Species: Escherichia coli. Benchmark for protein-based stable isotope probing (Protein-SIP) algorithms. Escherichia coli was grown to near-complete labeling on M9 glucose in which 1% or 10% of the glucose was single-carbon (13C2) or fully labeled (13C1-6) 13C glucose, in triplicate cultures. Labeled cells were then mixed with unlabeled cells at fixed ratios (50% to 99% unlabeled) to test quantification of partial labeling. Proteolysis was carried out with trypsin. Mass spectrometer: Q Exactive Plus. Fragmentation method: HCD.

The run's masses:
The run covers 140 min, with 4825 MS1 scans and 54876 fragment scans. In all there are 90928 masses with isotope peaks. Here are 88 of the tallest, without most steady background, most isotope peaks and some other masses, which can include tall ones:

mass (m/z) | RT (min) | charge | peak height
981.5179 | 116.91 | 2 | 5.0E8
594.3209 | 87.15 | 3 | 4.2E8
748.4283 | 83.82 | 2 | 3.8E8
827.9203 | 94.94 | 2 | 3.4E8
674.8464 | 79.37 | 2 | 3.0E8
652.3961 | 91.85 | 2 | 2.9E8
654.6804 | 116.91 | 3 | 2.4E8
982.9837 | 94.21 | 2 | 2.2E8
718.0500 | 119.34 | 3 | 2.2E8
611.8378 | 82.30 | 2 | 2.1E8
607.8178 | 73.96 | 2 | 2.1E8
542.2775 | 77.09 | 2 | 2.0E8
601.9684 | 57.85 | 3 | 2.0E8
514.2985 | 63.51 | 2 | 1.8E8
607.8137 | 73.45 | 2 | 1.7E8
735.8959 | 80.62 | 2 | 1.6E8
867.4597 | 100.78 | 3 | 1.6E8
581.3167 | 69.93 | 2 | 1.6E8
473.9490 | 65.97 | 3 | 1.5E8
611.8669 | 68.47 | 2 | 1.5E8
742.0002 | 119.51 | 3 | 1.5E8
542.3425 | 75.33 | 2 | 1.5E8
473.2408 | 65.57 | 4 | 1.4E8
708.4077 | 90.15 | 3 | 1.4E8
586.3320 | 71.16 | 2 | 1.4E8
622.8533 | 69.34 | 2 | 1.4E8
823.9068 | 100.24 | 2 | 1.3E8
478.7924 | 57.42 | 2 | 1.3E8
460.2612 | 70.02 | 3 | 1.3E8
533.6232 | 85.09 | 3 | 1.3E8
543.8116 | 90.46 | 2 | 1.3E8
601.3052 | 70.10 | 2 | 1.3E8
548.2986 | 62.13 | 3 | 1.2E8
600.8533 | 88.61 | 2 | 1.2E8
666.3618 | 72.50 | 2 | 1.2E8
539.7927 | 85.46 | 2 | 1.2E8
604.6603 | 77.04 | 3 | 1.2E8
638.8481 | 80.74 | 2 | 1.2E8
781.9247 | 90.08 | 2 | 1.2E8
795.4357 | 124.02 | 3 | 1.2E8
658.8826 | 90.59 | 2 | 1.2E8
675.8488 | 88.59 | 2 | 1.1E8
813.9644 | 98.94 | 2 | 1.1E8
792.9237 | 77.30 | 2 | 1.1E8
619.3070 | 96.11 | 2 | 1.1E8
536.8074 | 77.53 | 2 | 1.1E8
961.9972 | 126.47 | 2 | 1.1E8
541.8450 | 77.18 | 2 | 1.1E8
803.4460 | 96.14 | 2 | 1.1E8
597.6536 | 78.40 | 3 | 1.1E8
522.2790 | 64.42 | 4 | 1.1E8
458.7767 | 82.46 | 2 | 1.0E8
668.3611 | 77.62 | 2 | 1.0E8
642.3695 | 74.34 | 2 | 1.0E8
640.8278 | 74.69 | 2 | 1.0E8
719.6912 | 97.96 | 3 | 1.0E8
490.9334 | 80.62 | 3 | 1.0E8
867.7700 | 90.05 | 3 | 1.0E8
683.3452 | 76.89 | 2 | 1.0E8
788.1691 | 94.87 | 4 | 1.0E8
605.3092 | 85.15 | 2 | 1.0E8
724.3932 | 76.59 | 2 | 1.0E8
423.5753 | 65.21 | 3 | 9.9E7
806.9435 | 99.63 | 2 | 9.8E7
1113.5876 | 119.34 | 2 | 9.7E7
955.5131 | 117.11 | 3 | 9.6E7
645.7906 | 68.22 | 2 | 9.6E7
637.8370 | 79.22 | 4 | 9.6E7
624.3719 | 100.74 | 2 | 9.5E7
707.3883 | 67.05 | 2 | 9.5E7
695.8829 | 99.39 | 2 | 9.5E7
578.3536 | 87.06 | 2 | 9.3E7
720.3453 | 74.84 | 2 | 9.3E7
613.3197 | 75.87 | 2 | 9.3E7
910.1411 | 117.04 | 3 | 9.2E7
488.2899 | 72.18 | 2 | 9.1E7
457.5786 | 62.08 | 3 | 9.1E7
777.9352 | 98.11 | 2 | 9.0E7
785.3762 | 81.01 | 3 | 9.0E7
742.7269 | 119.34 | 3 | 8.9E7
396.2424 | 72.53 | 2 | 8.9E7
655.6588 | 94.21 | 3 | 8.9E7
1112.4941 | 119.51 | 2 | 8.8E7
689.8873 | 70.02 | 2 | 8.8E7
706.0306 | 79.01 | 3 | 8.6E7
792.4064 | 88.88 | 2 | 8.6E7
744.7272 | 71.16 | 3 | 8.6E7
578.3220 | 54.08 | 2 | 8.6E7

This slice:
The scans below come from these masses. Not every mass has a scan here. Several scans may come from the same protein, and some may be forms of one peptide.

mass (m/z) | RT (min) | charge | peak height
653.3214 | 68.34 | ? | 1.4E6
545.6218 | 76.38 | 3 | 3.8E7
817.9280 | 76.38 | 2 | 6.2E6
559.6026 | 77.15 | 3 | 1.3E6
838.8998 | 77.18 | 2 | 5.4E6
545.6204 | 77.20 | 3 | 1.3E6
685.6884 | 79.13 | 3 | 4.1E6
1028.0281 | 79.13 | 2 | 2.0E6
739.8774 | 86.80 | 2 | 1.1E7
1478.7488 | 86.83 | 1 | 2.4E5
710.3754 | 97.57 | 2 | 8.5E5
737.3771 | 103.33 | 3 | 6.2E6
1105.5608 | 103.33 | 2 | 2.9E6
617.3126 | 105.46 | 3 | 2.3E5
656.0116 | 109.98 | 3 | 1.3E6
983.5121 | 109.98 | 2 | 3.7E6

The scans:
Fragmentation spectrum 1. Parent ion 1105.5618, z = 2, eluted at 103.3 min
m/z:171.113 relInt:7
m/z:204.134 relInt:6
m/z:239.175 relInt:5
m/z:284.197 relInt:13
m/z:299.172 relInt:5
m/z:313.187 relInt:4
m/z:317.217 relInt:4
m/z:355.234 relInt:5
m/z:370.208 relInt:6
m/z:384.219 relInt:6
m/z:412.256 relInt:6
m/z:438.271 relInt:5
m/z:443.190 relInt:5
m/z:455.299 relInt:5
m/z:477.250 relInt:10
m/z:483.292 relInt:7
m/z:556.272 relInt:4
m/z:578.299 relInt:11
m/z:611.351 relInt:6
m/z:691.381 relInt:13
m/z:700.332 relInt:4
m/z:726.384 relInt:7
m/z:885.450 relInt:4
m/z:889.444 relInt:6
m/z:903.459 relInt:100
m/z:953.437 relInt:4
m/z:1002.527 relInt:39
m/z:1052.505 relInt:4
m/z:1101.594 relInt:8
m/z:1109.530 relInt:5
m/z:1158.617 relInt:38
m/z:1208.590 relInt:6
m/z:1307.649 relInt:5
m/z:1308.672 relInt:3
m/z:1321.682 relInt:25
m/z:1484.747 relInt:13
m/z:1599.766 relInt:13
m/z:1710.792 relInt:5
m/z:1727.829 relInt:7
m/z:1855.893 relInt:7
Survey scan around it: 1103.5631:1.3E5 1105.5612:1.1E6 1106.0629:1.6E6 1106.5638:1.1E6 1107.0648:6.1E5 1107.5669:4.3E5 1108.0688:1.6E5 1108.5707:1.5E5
Assignment: VALAGAQDYYGVVPDLTC(+57.02)LGK, probability 99%
Protein: Glutamate-1-semialdehyde 2,1-aminomutase (hemL, P23893)
Annotation:
m/z:171.113 relInt:7 annotation:b2
m/z:204.134 relInt:6 annotation:y2
m/z:239.175 relInt:5 annotation:unknown
m/z:284.197 relInt:13 annotation:b3
m/z:299.172 relInt:5 annotation:unknown
m/z:313.187 relInt:4 annotation:ALAG internal
m/z:317.217 relInt:4 annotation:y3
m/z:355.234 relInt:5 annotation:b4
m/z:370.208 relInt:6 annotation:unknown
m/z:384.219 relInt:6 annotation:unknown
m/z:412.256 relInt:6 annotation:b5
m/z:438.271 relInt:5 annotation:unknown
m/z:443.190 relInt:5 annotation:unknown
m/z:455.299 relInt:5 annotation:a6
m/z:477.250 relInt:10 annotation:y4
m/z:483.292 relInt:7 annotation:b6
m/z:556.272 relInt:4 annotation:unknown
m/z:578.299 relInt:11 annotation:y5
m/z:611.351 relInt:6 annotation:b7
m/z:691.381 relInt:13 annotation:y6
m/z:700.332 relInt:4 annotation:PDLTC(+57.02)L internal
m/z:726.384 relInt:7 annotation:b8
m/z:885.450 relInt:4 annotation:y8-H2O
m/z:889.444 relInt:6 annotation:b9
m/z:903.459 relInt:100 annotation:y8
m/z:953.437 relInt:4 annotation:unknown
m/z:1002.527 relInt:39 annotation:y9
m/z:1052.505 relInt:4 annotation:b10
m/z:1101.594 relInt:8 annotation:y10
m/z:1109.530 relInt:5 annotation:b11
m/z:1158.617 relInt:38 annotation:y11
m/z:1208.590 relInt:6 annotation:b12
m/z:1307.649 relInt:5 annotation:b13
m/z:1308.672 relInt:3 annotation:unknown
m/z:1321.682 relInt:25 annotation:y12
m/z:1484.747 relInt:13 annotation:y13
m/z:1599.766 relInt:13 annotation:y14
m/z:1710.792 relInt:5 annotation:y15-NH3
m/z:1727.829 relInt:7 annotation:y15
m/z:1855.893 relInt:7 annotation:y17

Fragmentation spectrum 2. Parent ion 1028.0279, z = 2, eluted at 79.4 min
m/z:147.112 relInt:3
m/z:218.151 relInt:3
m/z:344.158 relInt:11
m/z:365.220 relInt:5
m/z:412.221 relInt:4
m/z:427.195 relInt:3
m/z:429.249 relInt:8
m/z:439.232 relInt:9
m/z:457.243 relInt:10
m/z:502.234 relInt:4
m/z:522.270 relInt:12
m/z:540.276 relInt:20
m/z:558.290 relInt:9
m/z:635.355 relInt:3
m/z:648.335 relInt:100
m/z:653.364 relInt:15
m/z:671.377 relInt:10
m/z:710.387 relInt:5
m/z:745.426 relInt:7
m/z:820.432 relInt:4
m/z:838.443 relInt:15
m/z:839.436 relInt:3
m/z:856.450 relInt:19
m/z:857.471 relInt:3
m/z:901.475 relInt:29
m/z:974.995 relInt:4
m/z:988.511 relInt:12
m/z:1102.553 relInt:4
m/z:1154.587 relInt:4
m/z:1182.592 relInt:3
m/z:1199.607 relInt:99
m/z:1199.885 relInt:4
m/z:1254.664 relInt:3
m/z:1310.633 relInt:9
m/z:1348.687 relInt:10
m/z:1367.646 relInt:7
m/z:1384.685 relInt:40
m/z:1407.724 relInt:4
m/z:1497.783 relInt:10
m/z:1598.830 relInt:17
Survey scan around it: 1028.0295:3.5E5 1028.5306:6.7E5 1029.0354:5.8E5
Assignment: AGSGALTLGQPNSPGVPADFAK, probability 99%
Protein: Glutamate-1-semialdehyde 2,1-aminomutase (hemL, P23893)
Annotation:
m/z:147.112 relInt:3 annotation:y1
m/z:218.151 relInt:3 annotation:y2
m/z:344.158 relInt:11 annotation:b5
m/z:365.220 relInt:5 annotation:y3
m/z:412.221 relInt:4 annotation:unknown
m/z:427.195 relInt:3 annotation:QPNS internal
m/z:429.249 relInt:8 annotation:a6
m/z:439.232 relInt:9 annotation:b6-H2O
m/z:457.243 relInt:10 annotation:b6
m/z:502.234 relInt:4 annotation:PADFA internal
m/z:522.270 relInt:12 annotation:unknown
m/z:540.276 relInt:20 annotation:b7-H2O
m/z:558.290 relInt:9 annotation:b7
m/z:635.355 relInt:3 annotation:unknown
m/z:648.335 relInt:100 annotation:y6
m/z:653.364 relInt:15 annotation:b8-H2O
m/z:671.377 relInt:10 annotation:b8
m/z:710.387 relInt:5 annotation:b9-H2O
m/z:745.426 relInt:7 annotation:unknown
m/z:820.432 relInt:4 annotation:unknown
m/z:838.443 relInt:15 annotation:b10-H2O
m/z:839.436 relInt:3 annotation:b10-NH3
m/z:856.450 relInt:19 annotation:b10
m/z:857.471 relInt:3 annotation:unknown
m/z:901.475 relInt:29 annotation:y9
m/z:974.995 relInt:4 annotation:unknown
m/z:988.511 relInt:12 annotation:y10
m/z:1102.553 relInt:4 annotation:y11
m/z:1154.587 relInt:4 annotation:b13
m/z:1182.592 relInt:3 annotation:y12-NH3
m/z:1199.607 relInt:99 annotation:y12
m/z:1199.885 relInt:4 annotation:unknown
m/z:1254.664 relInt:3 annotation:unknown
m/z:1310.633 relInt:9 annotation:y13-NH3
m/z:1348.687 relInt:10 annotation:unknown
m/z:1367.646 relInt:7 annotation:y14-NH3
m/z:1384.685 relInt:40 annotation:y14
m/z:1407.724 relInt:4 annotation:b16
m/z:1497.783 relInt:10 annotation:y15
m/z:1598.830 relInt:17 annotation:y16

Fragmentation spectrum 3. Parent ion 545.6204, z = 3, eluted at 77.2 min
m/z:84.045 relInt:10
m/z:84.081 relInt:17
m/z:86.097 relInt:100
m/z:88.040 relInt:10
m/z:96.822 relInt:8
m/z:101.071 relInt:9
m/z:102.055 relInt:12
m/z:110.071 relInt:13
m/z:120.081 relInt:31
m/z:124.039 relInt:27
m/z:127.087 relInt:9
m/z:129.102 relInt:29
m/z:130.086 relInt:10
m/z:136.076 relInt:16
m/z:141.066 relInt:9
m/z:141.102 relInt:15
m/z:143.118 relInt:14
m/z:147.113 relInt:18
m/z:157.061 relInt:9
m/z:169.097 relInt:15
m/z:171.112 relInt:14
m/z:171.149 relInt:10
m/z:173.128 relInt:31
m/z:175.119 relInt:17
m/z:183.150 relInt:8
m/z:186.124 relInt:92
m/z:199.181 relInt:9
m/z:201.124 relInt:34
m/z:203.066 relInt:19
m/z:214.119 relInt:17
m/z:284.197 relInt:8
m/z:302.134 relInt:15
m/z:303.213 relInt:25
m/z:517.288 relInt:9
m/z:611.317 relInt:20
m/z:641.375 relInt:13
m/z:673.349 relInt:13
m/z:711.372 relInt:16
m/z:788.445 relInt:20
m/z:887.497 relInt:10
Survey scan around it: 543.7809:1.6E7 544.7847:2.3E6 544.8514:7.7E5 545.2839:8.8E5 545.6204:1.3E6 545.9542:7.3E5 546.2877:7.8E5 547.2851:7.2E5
Assignment: NVSLTGGVDNLFDKR, probability 90%
Protein: Ferrienterobactin receptor (fepA, P05825)
Annotation:
m/z:84.045 relInt:10 annotation:unknown
m/z:84.081 relInt:17 annotation:imm K-NH3
m/z:86.097 relInt:100 annotation:imm L/I
m/z:88.040 relInt:10 annotation:imm D
m/z:96.822 relInt:8 annotation:unknown
m/z:101.071 relInt:9 annotation:unknown
m/z:102.055 relInt:12 annotation:unknown
m/z:110.071 relInt:13 annotation:unknown
m/z:120.081 relInt:31 annotation:imm F
m/z:124.039 relInt:27 annotation:unknown
m/z:127.087 relInt:9 annotation:unknown
m/z:129.102 relInt:29 annotation:unknown
m/z:130.086 relInt:10 annotation:unknown
m/z:136.076 relInt:16 annotation:unknown
m/z:141.066 relInt:9 annotation:unknown
m/z:141.102 relInt:15 annotation:unknown
m/z:143.118 relInt:14 annotation:unknown
m/z:147.113 relInt:18 annotation:unknown
m/z:157.061 relInt:9 annotation:unknown
m/z:169.097 relInt:15 annotation:unknown
m/z:171.112 relInt:14 annotation:unknown
m/z:171.149 relInt:10 annotation:unknown
m/z:173.128 relInt:31 annotation:SL-CO internal
m/z:175.119 relInt:17 annotation:y1
m/z:183.150 relInt:8 annotation:unknown
m/z:186.124 relInt:92 annotation:a2
m/z:199.181 relInt:9 annotation:unknown
m/z:201.124 relInt:34 annotation:SL internal
m/z:203.066 relInt:19 annotation:unknown
m/z:214.119 relInt:17 annotation:b2
m/z:284.197 relInt:8 annotation:unknown
m/z:302.134 relInt:15 annotation:unknown
m/z:303.213 relInt:25 annotation:y2
m/z:517.288 relInt:9 annotation:unknown
m/z:611.317 relInt:20 annotation:y11++
m/z:641.375 relInt:13 annotation:unknown
m/z:673.349 relInt:13 annotation:unknown
m/z:711.372 relInt:16 annotation:y13++
m/z:788.445 relInt:20 annotation:unknown
m/z:887.497 relInt:10 annotation:unknown

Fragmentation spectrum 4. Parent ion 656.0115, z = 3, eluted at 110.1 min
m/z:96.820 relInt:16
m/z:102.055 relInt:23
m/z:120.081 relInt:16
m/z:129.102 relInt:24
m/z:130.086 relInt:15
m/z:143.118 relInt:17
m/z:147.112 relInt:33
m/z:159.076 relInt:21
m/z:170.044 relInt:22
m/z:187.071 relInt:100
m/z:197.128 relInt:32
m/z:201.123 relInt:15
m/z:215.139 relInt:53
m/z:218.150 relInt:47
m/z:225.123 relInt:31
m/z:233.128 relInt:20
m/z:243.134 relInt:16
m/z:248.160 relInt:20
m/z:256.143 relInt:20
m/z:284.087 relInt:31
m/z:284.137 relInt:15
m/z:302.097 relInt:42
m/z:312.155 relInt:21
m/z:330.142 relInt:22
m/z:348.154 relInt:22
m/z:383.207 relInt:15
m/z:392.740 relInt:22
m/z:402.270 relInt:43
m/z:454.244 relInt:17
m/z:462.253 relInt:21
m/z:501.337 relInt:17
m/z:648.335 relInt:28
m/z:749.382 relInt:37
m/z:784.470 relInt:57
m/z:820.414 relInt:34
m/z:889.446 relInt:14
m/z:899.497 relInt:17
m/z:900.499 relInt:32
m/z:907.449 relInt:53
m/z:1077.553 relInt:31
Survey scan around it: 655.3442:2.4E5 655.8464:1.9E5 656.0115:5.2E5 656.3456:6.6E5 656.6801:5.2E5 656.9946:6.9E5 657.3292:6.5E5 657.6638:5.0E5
Assignment: EISPYSIVGLSATWDVTK, probability 99%
Protein: Ferrienterobactin receptor (fepA, P05825)
Annotation:
m/z:96.820 relInt:16 annotation:unknown
m/z:102.055 relInt:23 annotation:a1
m/z:120.081 relInt:16 annotation:unknown
m/z:129.102 relInt:24 annotation:y1-H2O
m/z:130.086 relInt:15 annotation:y1-NH3
m/z:143.118 relInt:17 annotation:unknown
m/z:147.112 relInt:33 annotation:y1
m/z:159.076 relInt:21 annotation:unknown
m/z:170.044 relInt:22 annotation:unknown
m/z:187.071 relInt:100 annotation:unknown
m/z:197.128 relInt:32 annotation:unknown
m/z:201.123 relInt:15 annotation:unknown
m/z:215.139 relInt:53 annotation:a2
m/z:218.150 relInt:47 annotation:unknown
m/z:225.123 relInt:31 annotation:b2-H2O
m/z:233.128 relInt:20 annotation:unknown
m/z:243.134 relInt:16 annotation:b2
m/z:248.160 relInt:20 annotation:y2
m/z:256.143 relInt:20 annotation:unknown
m/z:284.087 relInt:31 annotation:unknown
m/z:284.137 relInt:15 annotation:unknown
m/z:302.097 relInt:42 annotation:unknown
m/z:312.155 relInt:21 annotation:b3-H2O
m/z:330.142 relInt:22 annotation:SPY-H2O internal
m/z:348.154 relInt:22 annotation:SPY internal
m/z:383.207 relInt:15 annotation:unknown
m/z:392.740 relInt:22 annotation:unknown
m/z:402.270 relInt:43 annotation:unknown
m/z:454.244 relInt:17 annotation:unknown
m/z:462.253 relInt:21 annotation:y4
m/z:501.337 relInt:17 annotation:unknown
m/z:648.335 relInt:28 annotation:y5
m/z:749.382 relInt:37 annotation:y6
m/z:784.470 relInt:57 annotation:unknown
m/z:820.414 relInt:34 annotation:y7
m/z:889.446 relInt:14 annotation:y8-H2O
m/z:899.497 relInt:17 annotation:unknown
m/z:900.499 relInt:32 annotation:unknown
m/z:907.449 relInt:53 annotation:y8
m/z:1077.553 relInt:31 annotation:y10

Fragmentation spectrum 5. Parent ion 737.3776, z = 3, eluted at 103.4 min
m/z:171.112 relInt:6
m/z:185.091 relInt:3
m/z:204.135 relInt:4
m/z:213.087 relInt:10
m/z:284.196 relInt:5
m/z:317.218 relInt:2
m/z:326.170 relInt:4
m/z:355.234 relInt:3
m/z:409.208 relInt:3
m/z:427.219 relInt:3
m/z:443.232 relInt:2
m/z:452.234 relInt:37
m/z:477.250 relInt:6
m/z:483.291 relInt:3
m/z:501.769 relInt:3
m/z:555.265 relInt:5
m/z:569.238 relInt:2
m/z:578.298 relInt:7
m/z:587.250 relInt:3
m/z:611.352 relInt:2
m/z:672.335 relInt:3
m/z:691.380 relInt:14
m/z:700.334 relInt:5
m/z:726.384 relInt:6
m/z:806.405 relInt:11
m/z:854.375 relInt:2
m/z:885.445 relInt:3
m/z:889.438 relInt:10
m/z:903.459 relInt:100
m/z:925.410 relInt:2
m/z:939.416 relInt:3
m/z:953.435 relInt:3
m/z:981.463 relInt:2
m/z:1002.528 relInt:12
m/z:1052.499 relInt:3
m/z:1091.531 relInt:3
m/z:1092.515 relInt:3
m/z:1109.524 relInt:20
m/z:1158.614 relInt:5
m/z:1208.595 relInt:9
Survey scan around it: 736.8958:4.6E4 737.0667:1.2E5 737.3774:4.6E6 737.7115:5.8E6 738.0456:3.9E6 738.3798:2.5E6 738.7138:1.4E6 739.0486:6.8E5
Same neutral mass as scan 1, at another charge and at about the same time. The peaks in common include scan 1's y2, y3, y4, y5, y6, y8, y9 and y11.
Assignment: VALAGAQDYYGVVPDLTC(+57.02)LGK, probability 99%
Protein: Glutamate-1-semialdehyde 2,1-aminomutase (hemL, P23893)
Annotation:
m/z:171.112 relInt:6 annotation:b2
m/z:185.091 relInt:3 annotation:PD-CO internal
m/z:204.135 relInt:4 annotation:y2
m/z:213.087 relInt:10 annotation:PD internal
m/z:284.196 relInt:5 annotation:b3
m/z:317.218 relInt:2 annotation:y3
m/z:326.170 relInt:4 annotation:PDL internal
m/z:355.234 relInt:3 annotation:b4
m/z:409.208 relInt:3 annotation:unknown
m/z:427.219 relInt:3 annotation:PDLT internal
m/z:443.232 relInt:2 annotation:y8-H2O++
m/z:452.234 relInt:37 annotation:y8++
m/z:477.250 relInt:6 annotation:y4
m/z:483.291 relInt:3 annotation:b6
m/z:501.769 relInt:3 annotation:y9++
m/z:555.265 relInt:5 annotation:unknown
m/z:569.238 relInt:2 annotation:unknown
m/z:578.298 relInt:7 annotation:y5
m/z:587.250 relInt:3 annotation:PDLTC(+57.02) internal
m/z:611.352 relInt:2 annotation:b7
m/z:672.335 relInt:3 annotation:unknown
m/z:691.380 relInt:14 annotation:y6
m/z:700.334 relInt:5 annotation:PDLTC(+57.02)L internal
m/z:726.384 relInt:6 annotation:b8
m/z:806.405 relInt:11 annotation:y7
m/z:854.375 relInt:2 annotation:unknown
m/z:885.445 relInt:3 annotation:y8-H2O
m/z:889.438 relInt:10 annotation:b9
m/z:903.459 relInt:100 annotation:y8
m/z:925.410 relInt:2 annotation:unknown
m/z:939.416 relInt:3 annotation:unknown
m/z:953.435 relInt:3 annotation:unknown
m/z:981.463 relInt:2 annotation:unknown
m/z:1002.528 relInt:12 annotation:y9
m/z:1052.499 relInt:3 annotation:b10
m/z:1091.531 relInt:3 annotation:unknown
m/z:1092.515 relInt:3 annotation:unknown
m/z:1109.524 relInt:20 annotation:b11
m/z:1158.614 relInt:5 annotation:y11
m/z:1208.595 relInt:9 annotation:b12

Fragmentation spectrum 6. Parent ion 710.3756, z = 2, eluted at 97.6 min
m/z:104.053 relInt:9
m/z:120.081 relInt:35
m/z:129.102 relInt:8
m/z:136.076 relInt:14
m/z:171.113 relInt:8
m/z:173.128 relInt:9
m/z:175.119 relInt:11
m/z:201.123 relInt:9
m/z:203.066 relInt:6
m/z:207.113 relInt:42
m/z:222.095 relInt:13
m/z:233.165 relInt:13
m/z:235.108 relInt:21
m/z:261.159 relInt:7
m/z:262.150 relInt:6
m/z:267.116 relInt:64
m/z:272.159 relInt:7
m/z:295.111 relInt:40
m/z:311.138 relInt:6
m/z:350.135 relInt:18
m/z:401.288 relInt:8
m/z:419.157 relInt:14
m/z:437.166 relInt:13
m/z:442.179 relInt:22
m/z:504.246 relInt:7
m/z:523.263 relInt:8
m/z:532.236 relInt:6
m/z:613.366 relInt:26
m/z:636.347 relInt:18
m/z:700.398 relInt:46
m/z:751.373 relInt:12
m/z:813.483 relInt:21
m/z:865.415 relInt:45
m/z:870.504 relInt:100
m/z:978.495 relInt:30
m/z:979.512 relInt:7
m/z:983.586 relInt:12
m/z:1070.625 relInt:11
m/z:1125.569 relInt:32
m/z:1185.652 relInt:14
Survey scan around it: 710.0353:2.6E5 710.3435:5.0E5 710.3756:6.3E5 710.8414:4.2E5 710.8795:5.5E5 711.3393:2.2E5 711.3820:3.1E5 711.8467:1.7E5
Assignment: SFDSLGLSPDILR, probability 99%
Protein: ATP-dependent RNA helicase RhlE (rhlE, P25888)
Annotation:
m/z:104.053 relInt:9 annotation:unknown
m/z:120.081 relInt:35 annotation:imm F
m/z:129.102 relInt:8 annotation:unknown
m/z:136.076 relInt:14 annotation:unknown
m/z:171.113 relInt:8 annotation:LG internal
m/z:173.128 relInt:9 annotation:SL-CO internal
m/z:175.119 relInt:11 annotation:y1
m/z:201.123 relInt:9 annotation:SL internal
m/z:203.066 relInt:6 annotation:DS internal
m/z:207.113 relInt:42 annotation:a2
m/z:222.095 relInt:13 annotation:unknown
m/z:233.165 relInt:13 annotation:unknown
m/z:235.108 relInt:21 annotation:b2
m/z:261.159 relInt:7 annotation:unknown
m/z:262.150 relInt:6 annotation:unknown
m/z:267.116 relInt:64 annotation:unknown
m/z:272.159 relInt:7 annotation:unknown
m/z:295.111 relInt:40 annotation:unknown
m/z:311.138 relInt:6 annotation:unknown
m/z:350.135 relInt:18 annotation:b3
m/z:401.288 relInt:8 annotation:y3
m/z:419.157 relInt:14 annotation:b4-H2O
m/z:437.166 relInt:13 annotation:b4
m/z:442.179 relInt:22 annotation:unknown
m/z:504.246 relInt:7 annotation:unknown
m/z:523.263 relInt:8 annotation:unknown
m/z:532.236 relInt:6 annotation:b5-H2O
m/z:613.366 relInt:26 annotation:y5
m/z:636.347 relInt:18 annotation:unknown
m/z:700.398 relInt:46 annotation:y6
m/z:751.373 relInt:12 annotation:unknown
m/z:813.483 relInt:21 annotation:y7
m/z:865.415 relInt:45 annotation:unknown
m/z:870.504 relInt:100 annotation:y8
m/z:978.495 relInt:30 annotation:unknown
m/z:979.512 relInt:7 annotation:unknown
m/z:983.586 relInt:12 annotation:y9
m/z:1070.625 relInt:11 annotation:y10
m/z:1125.569 relInt:32 annotation:unknown
m/z:1185.652 relInt:14 annotation:y11
Probably mixed in: MYFLNDLNFSR, 2+, precursor 710.34. Ions: y2 262.150, b2 295.111, b3 442.179, y4 523.263, y5 636.347, y6 751.373, y7 865.415, y8 978.495, y9 1125.569

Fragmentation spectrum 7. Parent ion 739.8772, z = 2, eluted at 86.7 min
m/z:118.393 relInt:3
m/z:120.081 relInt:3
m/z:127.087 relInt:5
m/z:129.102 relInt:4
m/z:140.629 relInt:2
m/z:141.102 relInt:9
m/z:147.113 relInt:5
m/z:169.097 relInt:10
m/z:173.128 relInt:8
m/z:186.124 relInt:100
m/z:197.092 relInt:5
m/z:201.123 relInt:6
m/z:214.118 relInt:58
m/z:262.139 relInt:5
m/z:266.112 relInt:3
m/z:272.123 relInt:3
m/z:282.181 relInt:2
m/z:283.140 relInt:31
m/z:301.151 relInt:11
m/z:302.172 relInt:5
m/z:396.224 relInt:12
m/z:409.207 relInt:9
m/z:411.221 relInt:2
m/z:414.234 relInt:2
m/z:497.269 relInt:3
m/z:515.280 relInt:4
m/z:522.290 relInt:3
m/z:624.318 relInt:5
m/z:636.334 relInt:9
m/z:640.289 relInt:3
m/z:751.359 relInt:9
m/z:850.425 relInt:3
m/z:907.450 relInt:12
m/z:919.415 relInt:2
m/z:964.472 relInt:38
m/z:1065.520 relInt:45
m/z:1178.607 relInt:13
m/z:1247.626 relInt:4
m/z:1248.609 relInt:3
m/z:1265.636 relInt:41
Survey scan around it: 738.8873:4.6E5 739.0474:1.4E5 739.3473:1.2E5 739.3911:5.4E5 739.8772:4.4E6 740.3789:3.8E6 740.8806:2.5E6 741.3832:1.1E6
Assignment: NVSLTGGVDNLFDK, probability 99%
Protein: Ferrienterobactin receptor (fepA, P05825)
Annotation:
m/z:118.393 relInt:3 annotation:unknown
m/z:120.081 relInt:3 annotation:imm F
m/z:127.087 relInt:5 annotation:unknown
m/z:129.102 relInt:4 annotation:y1-H2O
m/z:140.629 relInt:2 annotation:unknown
m/z:141.102 relInt:9 annotation:unknown
m/z:147.113 relInt:5 annotation:y1
m/z:169.097 relInt:10 annotation:unknown
m/z:173.128 relInt:8 annotation:SL-CO internal
m/z:186.124 relInt:100 annotation:a2
m/z:197.092 relInt:5 annotation:b2-NH3
m/z:201.123 relInt:6 annotation:SL internal
m/z:214.118 relInt:58 annotation:b2
m/z:262.139 relInt:5 annotation:y2
m/z:266.112 relInt:3 annotation:unknown
m/z:272.123 relInt:3 annotation:GVD internal
m/z:282.181 relInt:2 annotation:unknown
m/z:283.140 relInt:31 annotation:b3-H2O
m/z:301.151 relInt:11 annotation:b3
m/z:302.172 relInt:5 annotation:SLT internal
m/z:396.224 relInt:12 annotation:b4-H2O
m/z:409.207 relInt:9 annotation:y3
m/z:411.221 relInt:2 annotation:unknown
m/z:414.234 relInt:2 annotation:b4
m/z:497.269 relInt:3 annotation:b5-H2O
m/z:515.280 relInt:4 annotation:b5
m/z:522.290 relInt:3 annotation:y4
m/z:624.318 relInt:5 annotation:y12-H2O++
m/z:636.334 relInt:9 annotation:y5
m/z:640.289 relInt:3 annotation:unknown
m/z:751.359 relInt:9 annotation:y6
m/z:850.425 relInt:3 annotation:y7
m/z:907.450 relInt:12 annotation:y8
m/z:919.415 relInt:2 annotation:unknown
m/z:964.472 relInt:38 annotation:y9
m/z:1065.520 relInt:45 annotation:y10
m/z:1178.607 relInt:13 annotation:y11
m/z:1247.626 relInt:4 annotation:y12-H2O
m/z:1248.609 relInt:3 annotation:y12-NH3
m/z:1265.636 relInt:41 annotation:y12

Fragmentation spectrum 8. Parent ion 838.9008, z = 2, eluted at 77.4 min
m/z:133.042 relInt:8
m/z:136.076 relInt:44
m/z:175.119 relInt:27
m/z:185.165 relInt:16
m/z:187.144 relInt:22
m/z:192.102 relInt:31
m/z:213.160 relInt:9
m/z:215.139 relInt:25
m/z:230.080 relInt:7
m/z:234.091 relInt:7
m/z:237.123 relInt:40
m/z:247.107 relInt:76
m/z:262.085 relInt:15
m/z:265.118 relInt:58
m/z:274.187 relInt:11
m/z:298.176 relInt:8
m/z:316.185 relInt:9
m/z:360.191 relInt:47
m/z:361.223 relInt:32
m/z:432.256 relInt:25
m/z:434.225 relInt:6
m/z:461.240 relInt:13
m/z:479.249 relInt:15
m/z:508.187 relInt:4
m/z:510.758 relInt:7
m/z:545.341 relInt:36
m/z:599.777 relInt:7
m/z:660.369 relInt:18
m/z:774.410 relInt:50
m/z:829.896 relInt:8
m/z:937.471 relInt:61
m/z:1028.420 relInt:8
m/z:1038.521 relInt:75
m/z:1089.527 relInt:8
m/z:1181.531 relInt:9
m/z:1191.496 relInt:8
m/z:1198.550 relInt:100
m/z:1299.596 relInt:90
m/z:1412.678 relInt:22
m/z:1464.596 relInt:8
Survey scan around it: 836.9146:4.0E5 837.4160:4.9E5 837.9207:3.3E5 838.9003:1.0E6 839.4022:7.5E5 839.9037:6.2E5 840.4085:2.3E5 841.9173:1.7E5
Assignment: YTLTC(+57.02)TYNDLASVR, probability 99%
Protein: Glutamate-1-semialdehyde 2,1-aminomutase (hemL, P23893)
Annotation:
m/z:133.042 relInt:8 annotation:imm C(cam)
m/z:136.076 relInt:44 annotation:imm Y
m/z:175.119 relInt:27 annotation:y1
m/z:185.165 relInt:16 annotation:unknown
m/z:187.144 relInt:22 annotation:TL-CO internal
m/z:192.102 relInt:31 annotation:unknown
m/z:213.160 relInt:9 annotation:unknown
m/z:215.139 relInt:25 annotation:TL internal
m/z:230.080 relInt:7 annotation:unknown
m/z:234.091 relInt:7 annotation:TC(+57.02)-CO internal
m/z:237.123 relInt:40 annotation:a2
m/z:247.107 relInt:76 annotation:b2-H2O
m/z:262.085 relInt:15 annotation:TC(+57.02) internal
m/z:265.118 relInt:58 annotation:b2
m/z:274.187 relInt:11 annotation:y2
m/z:298.176 relInt:8 annotation:TLT-H2O internal
m/z:316.185 relInt:9 annotation:TLT internal
m/z:360.191 relInt:47 annotation:b3-H2O
m/z:361.223 relInt:32 annotation:y3
m/z:432.256 relInt:25 annotation:y4
m/z:434.225 relInt:6 annotation:unknown
m/z:461.240 relInt:13 annotation:b4-H2O
m/z:479.249 relInt:15 annotation:b4
m/z:508.187 relInt:4 annotation:unknown
m/z:510.758 relInt:7 annotation:y9-H2O++
m/z:545.341 relInt:36 annotation:y5
m/z:599.777 relInt:7 annotation:y10++
m/z:660.369 relInt:18 annotation:y6
m/z:774.410 relInt:50 annotation:y7
m/z:829.896 relInt:8 annotation:parent-H2O++
m/z:937.471 relInt:61 annotation:y8
m/z:1028.420 relInt:8 annotation:unknown
m/z:1038.521 relInt:75 annotation:y9
m/z:1089.527 relInt:8 annotation:unknown
m/z:1181.531 relInt:9 annotation:y10-NH3
m/z:1191.496 relInt:8 annotation:unknown
m/z:1198.550 relInt:100 annotation:y10
m/z:1299.596 relInt:90 annotation:y11
m/z:1412.678 relInt:22 annotation:y12
m/z:1464.596 relInt:8 annotation:unknown

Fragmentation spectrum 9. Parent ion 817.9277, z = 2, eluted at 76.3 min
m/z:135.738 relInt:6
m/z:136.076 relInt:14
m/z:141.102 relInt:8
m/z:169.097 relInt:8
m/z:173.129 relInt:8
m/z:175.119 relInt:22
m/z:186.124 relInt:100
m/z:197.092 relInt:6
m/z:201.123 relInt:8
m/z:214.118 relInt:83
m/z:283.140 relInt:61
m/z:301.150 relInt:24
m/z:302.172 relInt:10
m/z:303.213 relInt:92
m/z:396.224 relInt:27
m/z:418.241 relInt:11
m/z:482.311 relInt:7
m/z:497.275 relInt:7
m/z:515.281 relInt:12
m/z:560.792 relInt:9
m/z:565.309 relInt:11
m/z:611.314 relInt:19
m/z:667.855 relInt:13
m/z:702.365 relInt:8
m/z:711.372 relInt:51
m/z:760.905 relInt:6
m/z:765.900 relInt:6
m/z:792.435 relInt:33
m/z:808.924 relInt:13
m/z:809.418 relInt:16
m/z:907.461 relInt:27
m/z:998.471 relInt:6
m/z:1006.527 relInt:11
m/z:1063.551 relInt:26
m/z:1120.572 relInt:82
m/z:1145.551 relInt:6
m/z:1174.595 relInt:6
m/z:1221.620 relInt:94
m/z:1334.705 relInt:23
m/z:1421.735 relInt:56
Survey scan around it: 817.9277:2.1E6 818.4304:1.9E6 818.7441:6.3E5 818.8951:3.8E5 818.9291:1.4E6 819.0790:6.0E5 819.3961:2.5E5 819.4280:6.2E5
The same neutral mass as scan 3, at another charge. The peaks in common include that scan's b2, y1, y2, y11++ and y13++.
Assignment: NVSLTGGVDNLFDKR, probability 99%
Protein: Ferrienterobactin receptor (fepA, P05825)
Annotation:
m/z:135.738 relInt:6 annotation:unknown
m/z:136.076 relInt:14 annotation:unknown
m/z:141.102 relInt:8 annotation:unknown
m/z:169.097 relInt:8 annotation:unknown
m/z:173.129 relInt:8 annotation:SL-CO internal
m/z:175.119 relInt:22 annotation:y1
m/z:186.124 relInt:100 annotation:a2
m/z:197.092 relInt:6 annotation:b2-NH3
m/z:201.123 relInt:8 annotation:SL internal
m/z:214.118 relInt:83 annotation:b2
m/z:283.140 relInt:61 annotation:b3-H2O
m/z:301.150 relInt:24 annotation:b3
m/z:302.172 relInt:10 annotation:SLT internal
m/z:303.213 relInt:92 annotation:y2
m/z:396.224 relInt:27 annotation:b4-H2O
m/z:418.241 relInt:11 annotation:y3
m/z:482.311 relInt:7 annotation:unknown
m/z:497.275 relInt:7 annotation:b5-H2O
m/z:515.281 relInt:12 annotation:b5
m/z:560.792 relInt:9 annotation:y10++
m/z:565.309 relInt:11 annotation:y4
m/z:611.314 relInt:19 annotation:y11++
m/z:667.855 relInt:13 annotation:y12++
m/z:702.365 relInt:8 annotation:y13-H2O++
m/z:711.372 relInt:51 annotation:y13++
m/z:760.905 relInt:6 annotation:y14++
m/z:765.900 relInt:6 annotation:unknown
m/z:792.435 relInt:33 annotation:y6
m/z:808.924 relInt:13 annotation:parent-H2O++
m/z:809.418 relInt:16 annotation:parent-NH3++
m/z:907.461 relInt:27 annotation:y7
m/z:998.471 relInt:6 annotation:unknown
m/z:1006.527 relInt:11 annotation:y8
m/z:1063.551 relInt:26 annotation:y9
m/z:1120.572 relInt:82 annotation:y10
m/z:1145.551 relInt:6 annotation:unknown
m/z:1174.595 relInt:6 annotation:unknown
m/z:1221.620 relInt:94 annotation:y11
m/z:1334.705 relInt:23 annotation:y12
m/z:1421.735 relInt:56 annotation:y13

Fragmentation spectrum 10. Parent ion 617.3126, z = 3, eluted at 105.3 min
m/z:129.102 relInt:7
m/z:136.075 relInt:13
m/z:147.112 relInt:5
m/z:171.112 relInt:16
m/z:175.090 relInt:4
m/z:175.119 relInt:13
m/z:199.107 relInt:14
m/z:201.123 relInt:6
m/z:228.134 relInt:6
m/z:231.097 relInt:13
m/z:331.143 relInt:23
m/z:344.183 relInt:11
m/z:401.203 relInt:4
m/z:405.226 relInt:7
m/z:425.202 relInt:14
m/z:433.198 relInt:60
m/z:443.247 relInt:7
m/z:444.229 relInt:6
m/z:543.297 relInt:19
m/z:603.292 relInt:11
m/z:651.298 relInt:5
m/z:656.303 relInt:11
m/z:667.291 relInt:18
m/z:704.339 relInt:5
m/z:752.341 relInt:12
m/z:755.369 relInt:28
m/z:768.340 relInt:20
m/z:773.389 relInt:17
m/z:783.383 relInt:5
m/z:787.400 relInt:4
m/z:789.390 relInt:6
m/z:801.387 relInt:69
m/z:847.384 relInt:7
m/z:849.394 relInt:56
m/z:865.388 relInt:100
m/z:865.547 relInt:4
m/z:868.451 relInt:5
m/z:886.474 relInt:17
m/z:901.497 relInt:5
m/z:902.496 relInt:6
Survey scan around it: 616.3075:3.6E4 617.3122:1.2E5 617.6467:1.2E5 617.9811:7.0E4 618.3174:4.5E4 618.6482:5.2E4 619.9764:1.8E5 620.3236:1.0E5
Assignment: MAQLVTELVPTM(+15.99)DMVR, probability 80% or MAQLVTELVPTMDM(+15.99)VR, probability 15%
Localization is not certain.
Protein: Glutamate-1-semialdehyde 2,1-aminomutase (hemL, P23893)
Annotation, taking the likeliest candidate:
m/z:129.102 relInt:7 annotation:unknown
m/z:136.075 relInt:13 annotation:unknown
m/z:147.112 relInt:5 annotation:unknown
m/z:171.112 relInt:16 annotation:PT-CO internal
m/z:175.090 relInt:4 annotation:a2
m/z:175.119 relInt:13 annotation:y1
m/z:199.107 relInt:14 annotation:PT internal
m/z:201.123 relInt:6 annotation:VT internal
m/z:228.134 relInt:6 annotation:unknown
m/z:231.097 relInt:13 annotation:TE internal
m/z:331.143 relInt:23 annotation:b3
m/z:344.183 relInt:11 annotation:TEL internal
m/z:401.203 relInt:4 annotation:y7-CH4SO++
m/z:405.226 relInt:7 annotation:y3
m/z:425.202 relInt:14 annotation:unknown
m/z:433.198 relInt:60 annotation:y7++
m/z:443.247 relInt:7 annotation:LVTE internal
m/z:444.229 relInt:6 annotation:b4
m/z:543.297 relInt:19 annotation:b5
m/z:603.292 relInt:11 annotation:y5-CH4SO
m/z:651.298 relInt:5 annotation:unknown
m/z:656.303 relInt:11 annotation:unknown
m/z:667.291 relInt:18 annotation:y5
m/z:704.339 relInt:5 annotation:y6-CH4SO
m/z:752.341 relInt:12 annotation:unknown
m/z:755.369 relInt:28 annotation:b7-H2O
m/z:768.340 relInt:20 annotation:y6
m/z:773.389 relInt:17 annotation:b7
m/z:783.383 relInt:5 annotation:unknown
m/z:787.400 relInt:4 annotation:unknown
m/z:789.390 relInt:6 annotation:unknown
m/z:801.387 relInt:69 annotation:unknown
m/z:847.384 relInt:7 annotation:y7-H2O
m/z:849.394 relInt:56 annotation:unknown
m/z:865.388 relInt:100 annotation:y7
m/z:865.547 relInt:4 annotation:unknown
m/z:868.451 relInt:5 annotation:b8-H2O
m/z:886.474 relInt:17 annotation:b8
m/z:901.497 relInt:5 annotation:unknown
m/z:902.496 relInt:6 annotation:unknown

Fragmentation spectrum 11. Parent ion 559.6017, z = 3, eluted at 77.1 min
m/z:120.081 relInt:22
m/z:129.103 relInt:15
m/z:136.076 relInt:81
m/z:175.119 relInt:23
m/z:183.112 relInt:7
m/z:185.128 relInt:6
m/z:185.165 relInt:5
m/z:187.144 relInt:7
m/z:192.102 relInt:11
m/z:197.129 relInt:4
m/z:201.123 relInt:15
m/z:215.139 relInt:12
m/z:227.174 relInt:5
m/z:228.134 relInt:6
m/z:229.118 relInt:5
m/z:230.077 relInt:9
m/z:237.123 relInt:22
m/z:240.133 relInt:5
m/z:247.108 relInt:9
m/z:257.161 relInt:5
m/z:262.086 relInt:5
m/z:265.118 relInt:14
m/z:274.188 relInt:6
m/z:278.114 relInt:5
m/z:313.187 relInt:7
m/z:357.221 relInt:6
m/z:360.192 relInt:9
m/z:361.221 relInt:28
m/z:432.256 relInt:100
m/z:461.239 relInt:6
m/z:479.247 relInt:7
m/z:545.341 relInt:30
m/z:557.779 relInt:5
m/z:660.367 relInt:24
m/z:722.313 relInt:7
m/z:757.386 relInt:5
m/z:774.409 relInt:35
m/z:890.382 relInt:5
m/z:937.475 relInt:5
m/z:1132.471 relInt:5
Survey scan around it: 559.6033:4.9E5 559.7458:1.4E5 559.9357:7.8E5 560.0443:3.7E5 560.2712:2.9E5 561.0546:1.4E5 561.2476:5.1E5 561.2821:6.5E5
Same neutral mass as scan 8, at another charge and at about the same time. Shared peaks include that scan's y1, y2, y3, y4, y5, y6, y7 and y8.
Assignment: YTLTC(+57.02)TYNDLASVR, probability 99%
Protein: Glutamate-1-semialdehyde 2,1-aminomutase (hemL, P23893)
Annotation:
m/z:120.081 relInt:22 annotation:unknown
m/z:129.103 relInt:15 annotation:unknown
m/z:136.076 relInt:81 annotation:imm Y
m/z:175.119 relInt:23 annotation:y1
m/z:183.112 relInt:7 annotation:unknown
m/z:185.128 relInt:6 annotation:LA internal
m/z:185.165 relInt:5 annotation:unknown
m/z:187.144 relInt:7 annotation:TL-CO internal
m/z:192.102 relInt:11 annotation:unknown
m/z:197.129 relInt:4 annotation:TL-H2O internal
m/z:201.123 relInt:15 annotation:DL-CO internal
m/z:215.139 relInt:12 annotation:TL internal
m/z:227.174 relInt:5 annotation:unknown
m/z:228.134 relInt:6 annotation:unknown
m/z:229.118 relInt:5 annotation:DL internal
m/z:230.077 relInt:9 annotation:ND internal
m/z:237.123 relInt:22 annotation:a2
m/z:240.133 relInt:5 annotation:unknown
m/z:247.108 relInt:9 annotation:b2-H2O
m/z:257.161 relInt:5 annotation:y2-NH3
m/z:262.086 relInt:5 annotation:TC(+57.02) internal
m/z:265.118 relInt:14 annotation:b2
m/z:274.188 relInt:6 annotation:y2
m/z:278.114 relInt:5 annotation:YN internal
m/z:313.187 relInt:7 annotation:unknown
m/z:357.221 relInt:6 annotation:unknown
m/z:360.192 relInt:9 annotation:b3-H2O
m/z:361.221 relInt:28 annotation:y3
m/z:432.256 relInt:100 annotation:y4
m/z:461.239 relInt:6 annotation:b4-H2O
m/z:479.247 relInt:7 annotation:b4
m/z:545.341 relInt:30 annotation:y5
m/z:557.779 relInt:5 annotation:unknown
m/z:660.367 relInt:24 annotation:y6
m/z:722.313 relInt:7 annotation:b6-H2O
m/z:757.386 relInt:5 annotation:y7-NH3
m/z:774.409 relInt:35 annotation:y7
m/z:890.382 relInt:5 annotation:unknown
m/z:937.475 relInt:5 annotation:y8
m/z:1132.471 relInt:5 annotation:b9

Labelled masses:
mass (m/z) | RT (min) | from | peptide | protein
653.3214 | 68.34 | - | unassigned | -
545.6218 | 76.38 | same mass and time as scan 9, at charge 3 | NVSLTGGVDNLFDKR | fepA
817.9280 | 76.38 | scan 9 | NVSLTGGVDNLFDKR | fepA
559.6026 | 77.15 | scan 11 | YTLTC(+57.02)TYNDLASVR | hemL
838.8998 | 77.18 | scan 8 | YTLTC(+57.02)TYNDLASVR | hemL
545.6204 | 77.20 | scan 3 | NVSLTGGVDNLFDKR | fepA
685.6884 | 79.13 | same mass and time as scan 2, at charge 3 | AGSGALTLGQPNSPGVPADFAK | hemL
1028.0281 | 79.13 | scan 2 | AGSGALTLGQPNSPGVPADFAK | hemL
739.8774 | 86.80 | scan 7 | NVSLTGGVDNLFDK | fepA
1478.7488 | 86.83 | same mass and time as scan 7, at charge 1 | NVSLTGGVDNLFDK | fepA
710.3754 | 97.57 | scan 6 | SFDSLGLSPDILR | rhlE
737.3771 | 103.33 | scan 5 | VALAGAQDYYGVVPDLTC(+57.02)LGK | hemL
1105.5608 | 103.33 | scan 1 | VALAGAQDYYGVVPDLTC(+57.02)LGK | hemL
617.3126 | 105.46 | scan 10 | MAQLVTELVPTM(+15.99)DMVR (site uncertain) | hemL
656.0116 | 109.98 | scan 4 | EISPYSIVGLSATWDVTK | fepA
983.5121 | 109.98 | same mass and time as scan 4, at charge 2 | EISPYSIVGLSATWDVTK | fepA

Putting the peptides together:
- Scans 1, 2, 5, 8, 10 and 11: 4 peptides of Glutamate-1-semialdehyde 2,1-aminomutase (hemL, P23893). These scans cover residues 95-110, 153-188 and 245-265 of its 426 residues.
- Scans 3, 4, 7 and 9: 3 peptides of Ferrienterobactin receptor (fepA, P05825). These scans cover residues 672-704 of its 746 residues.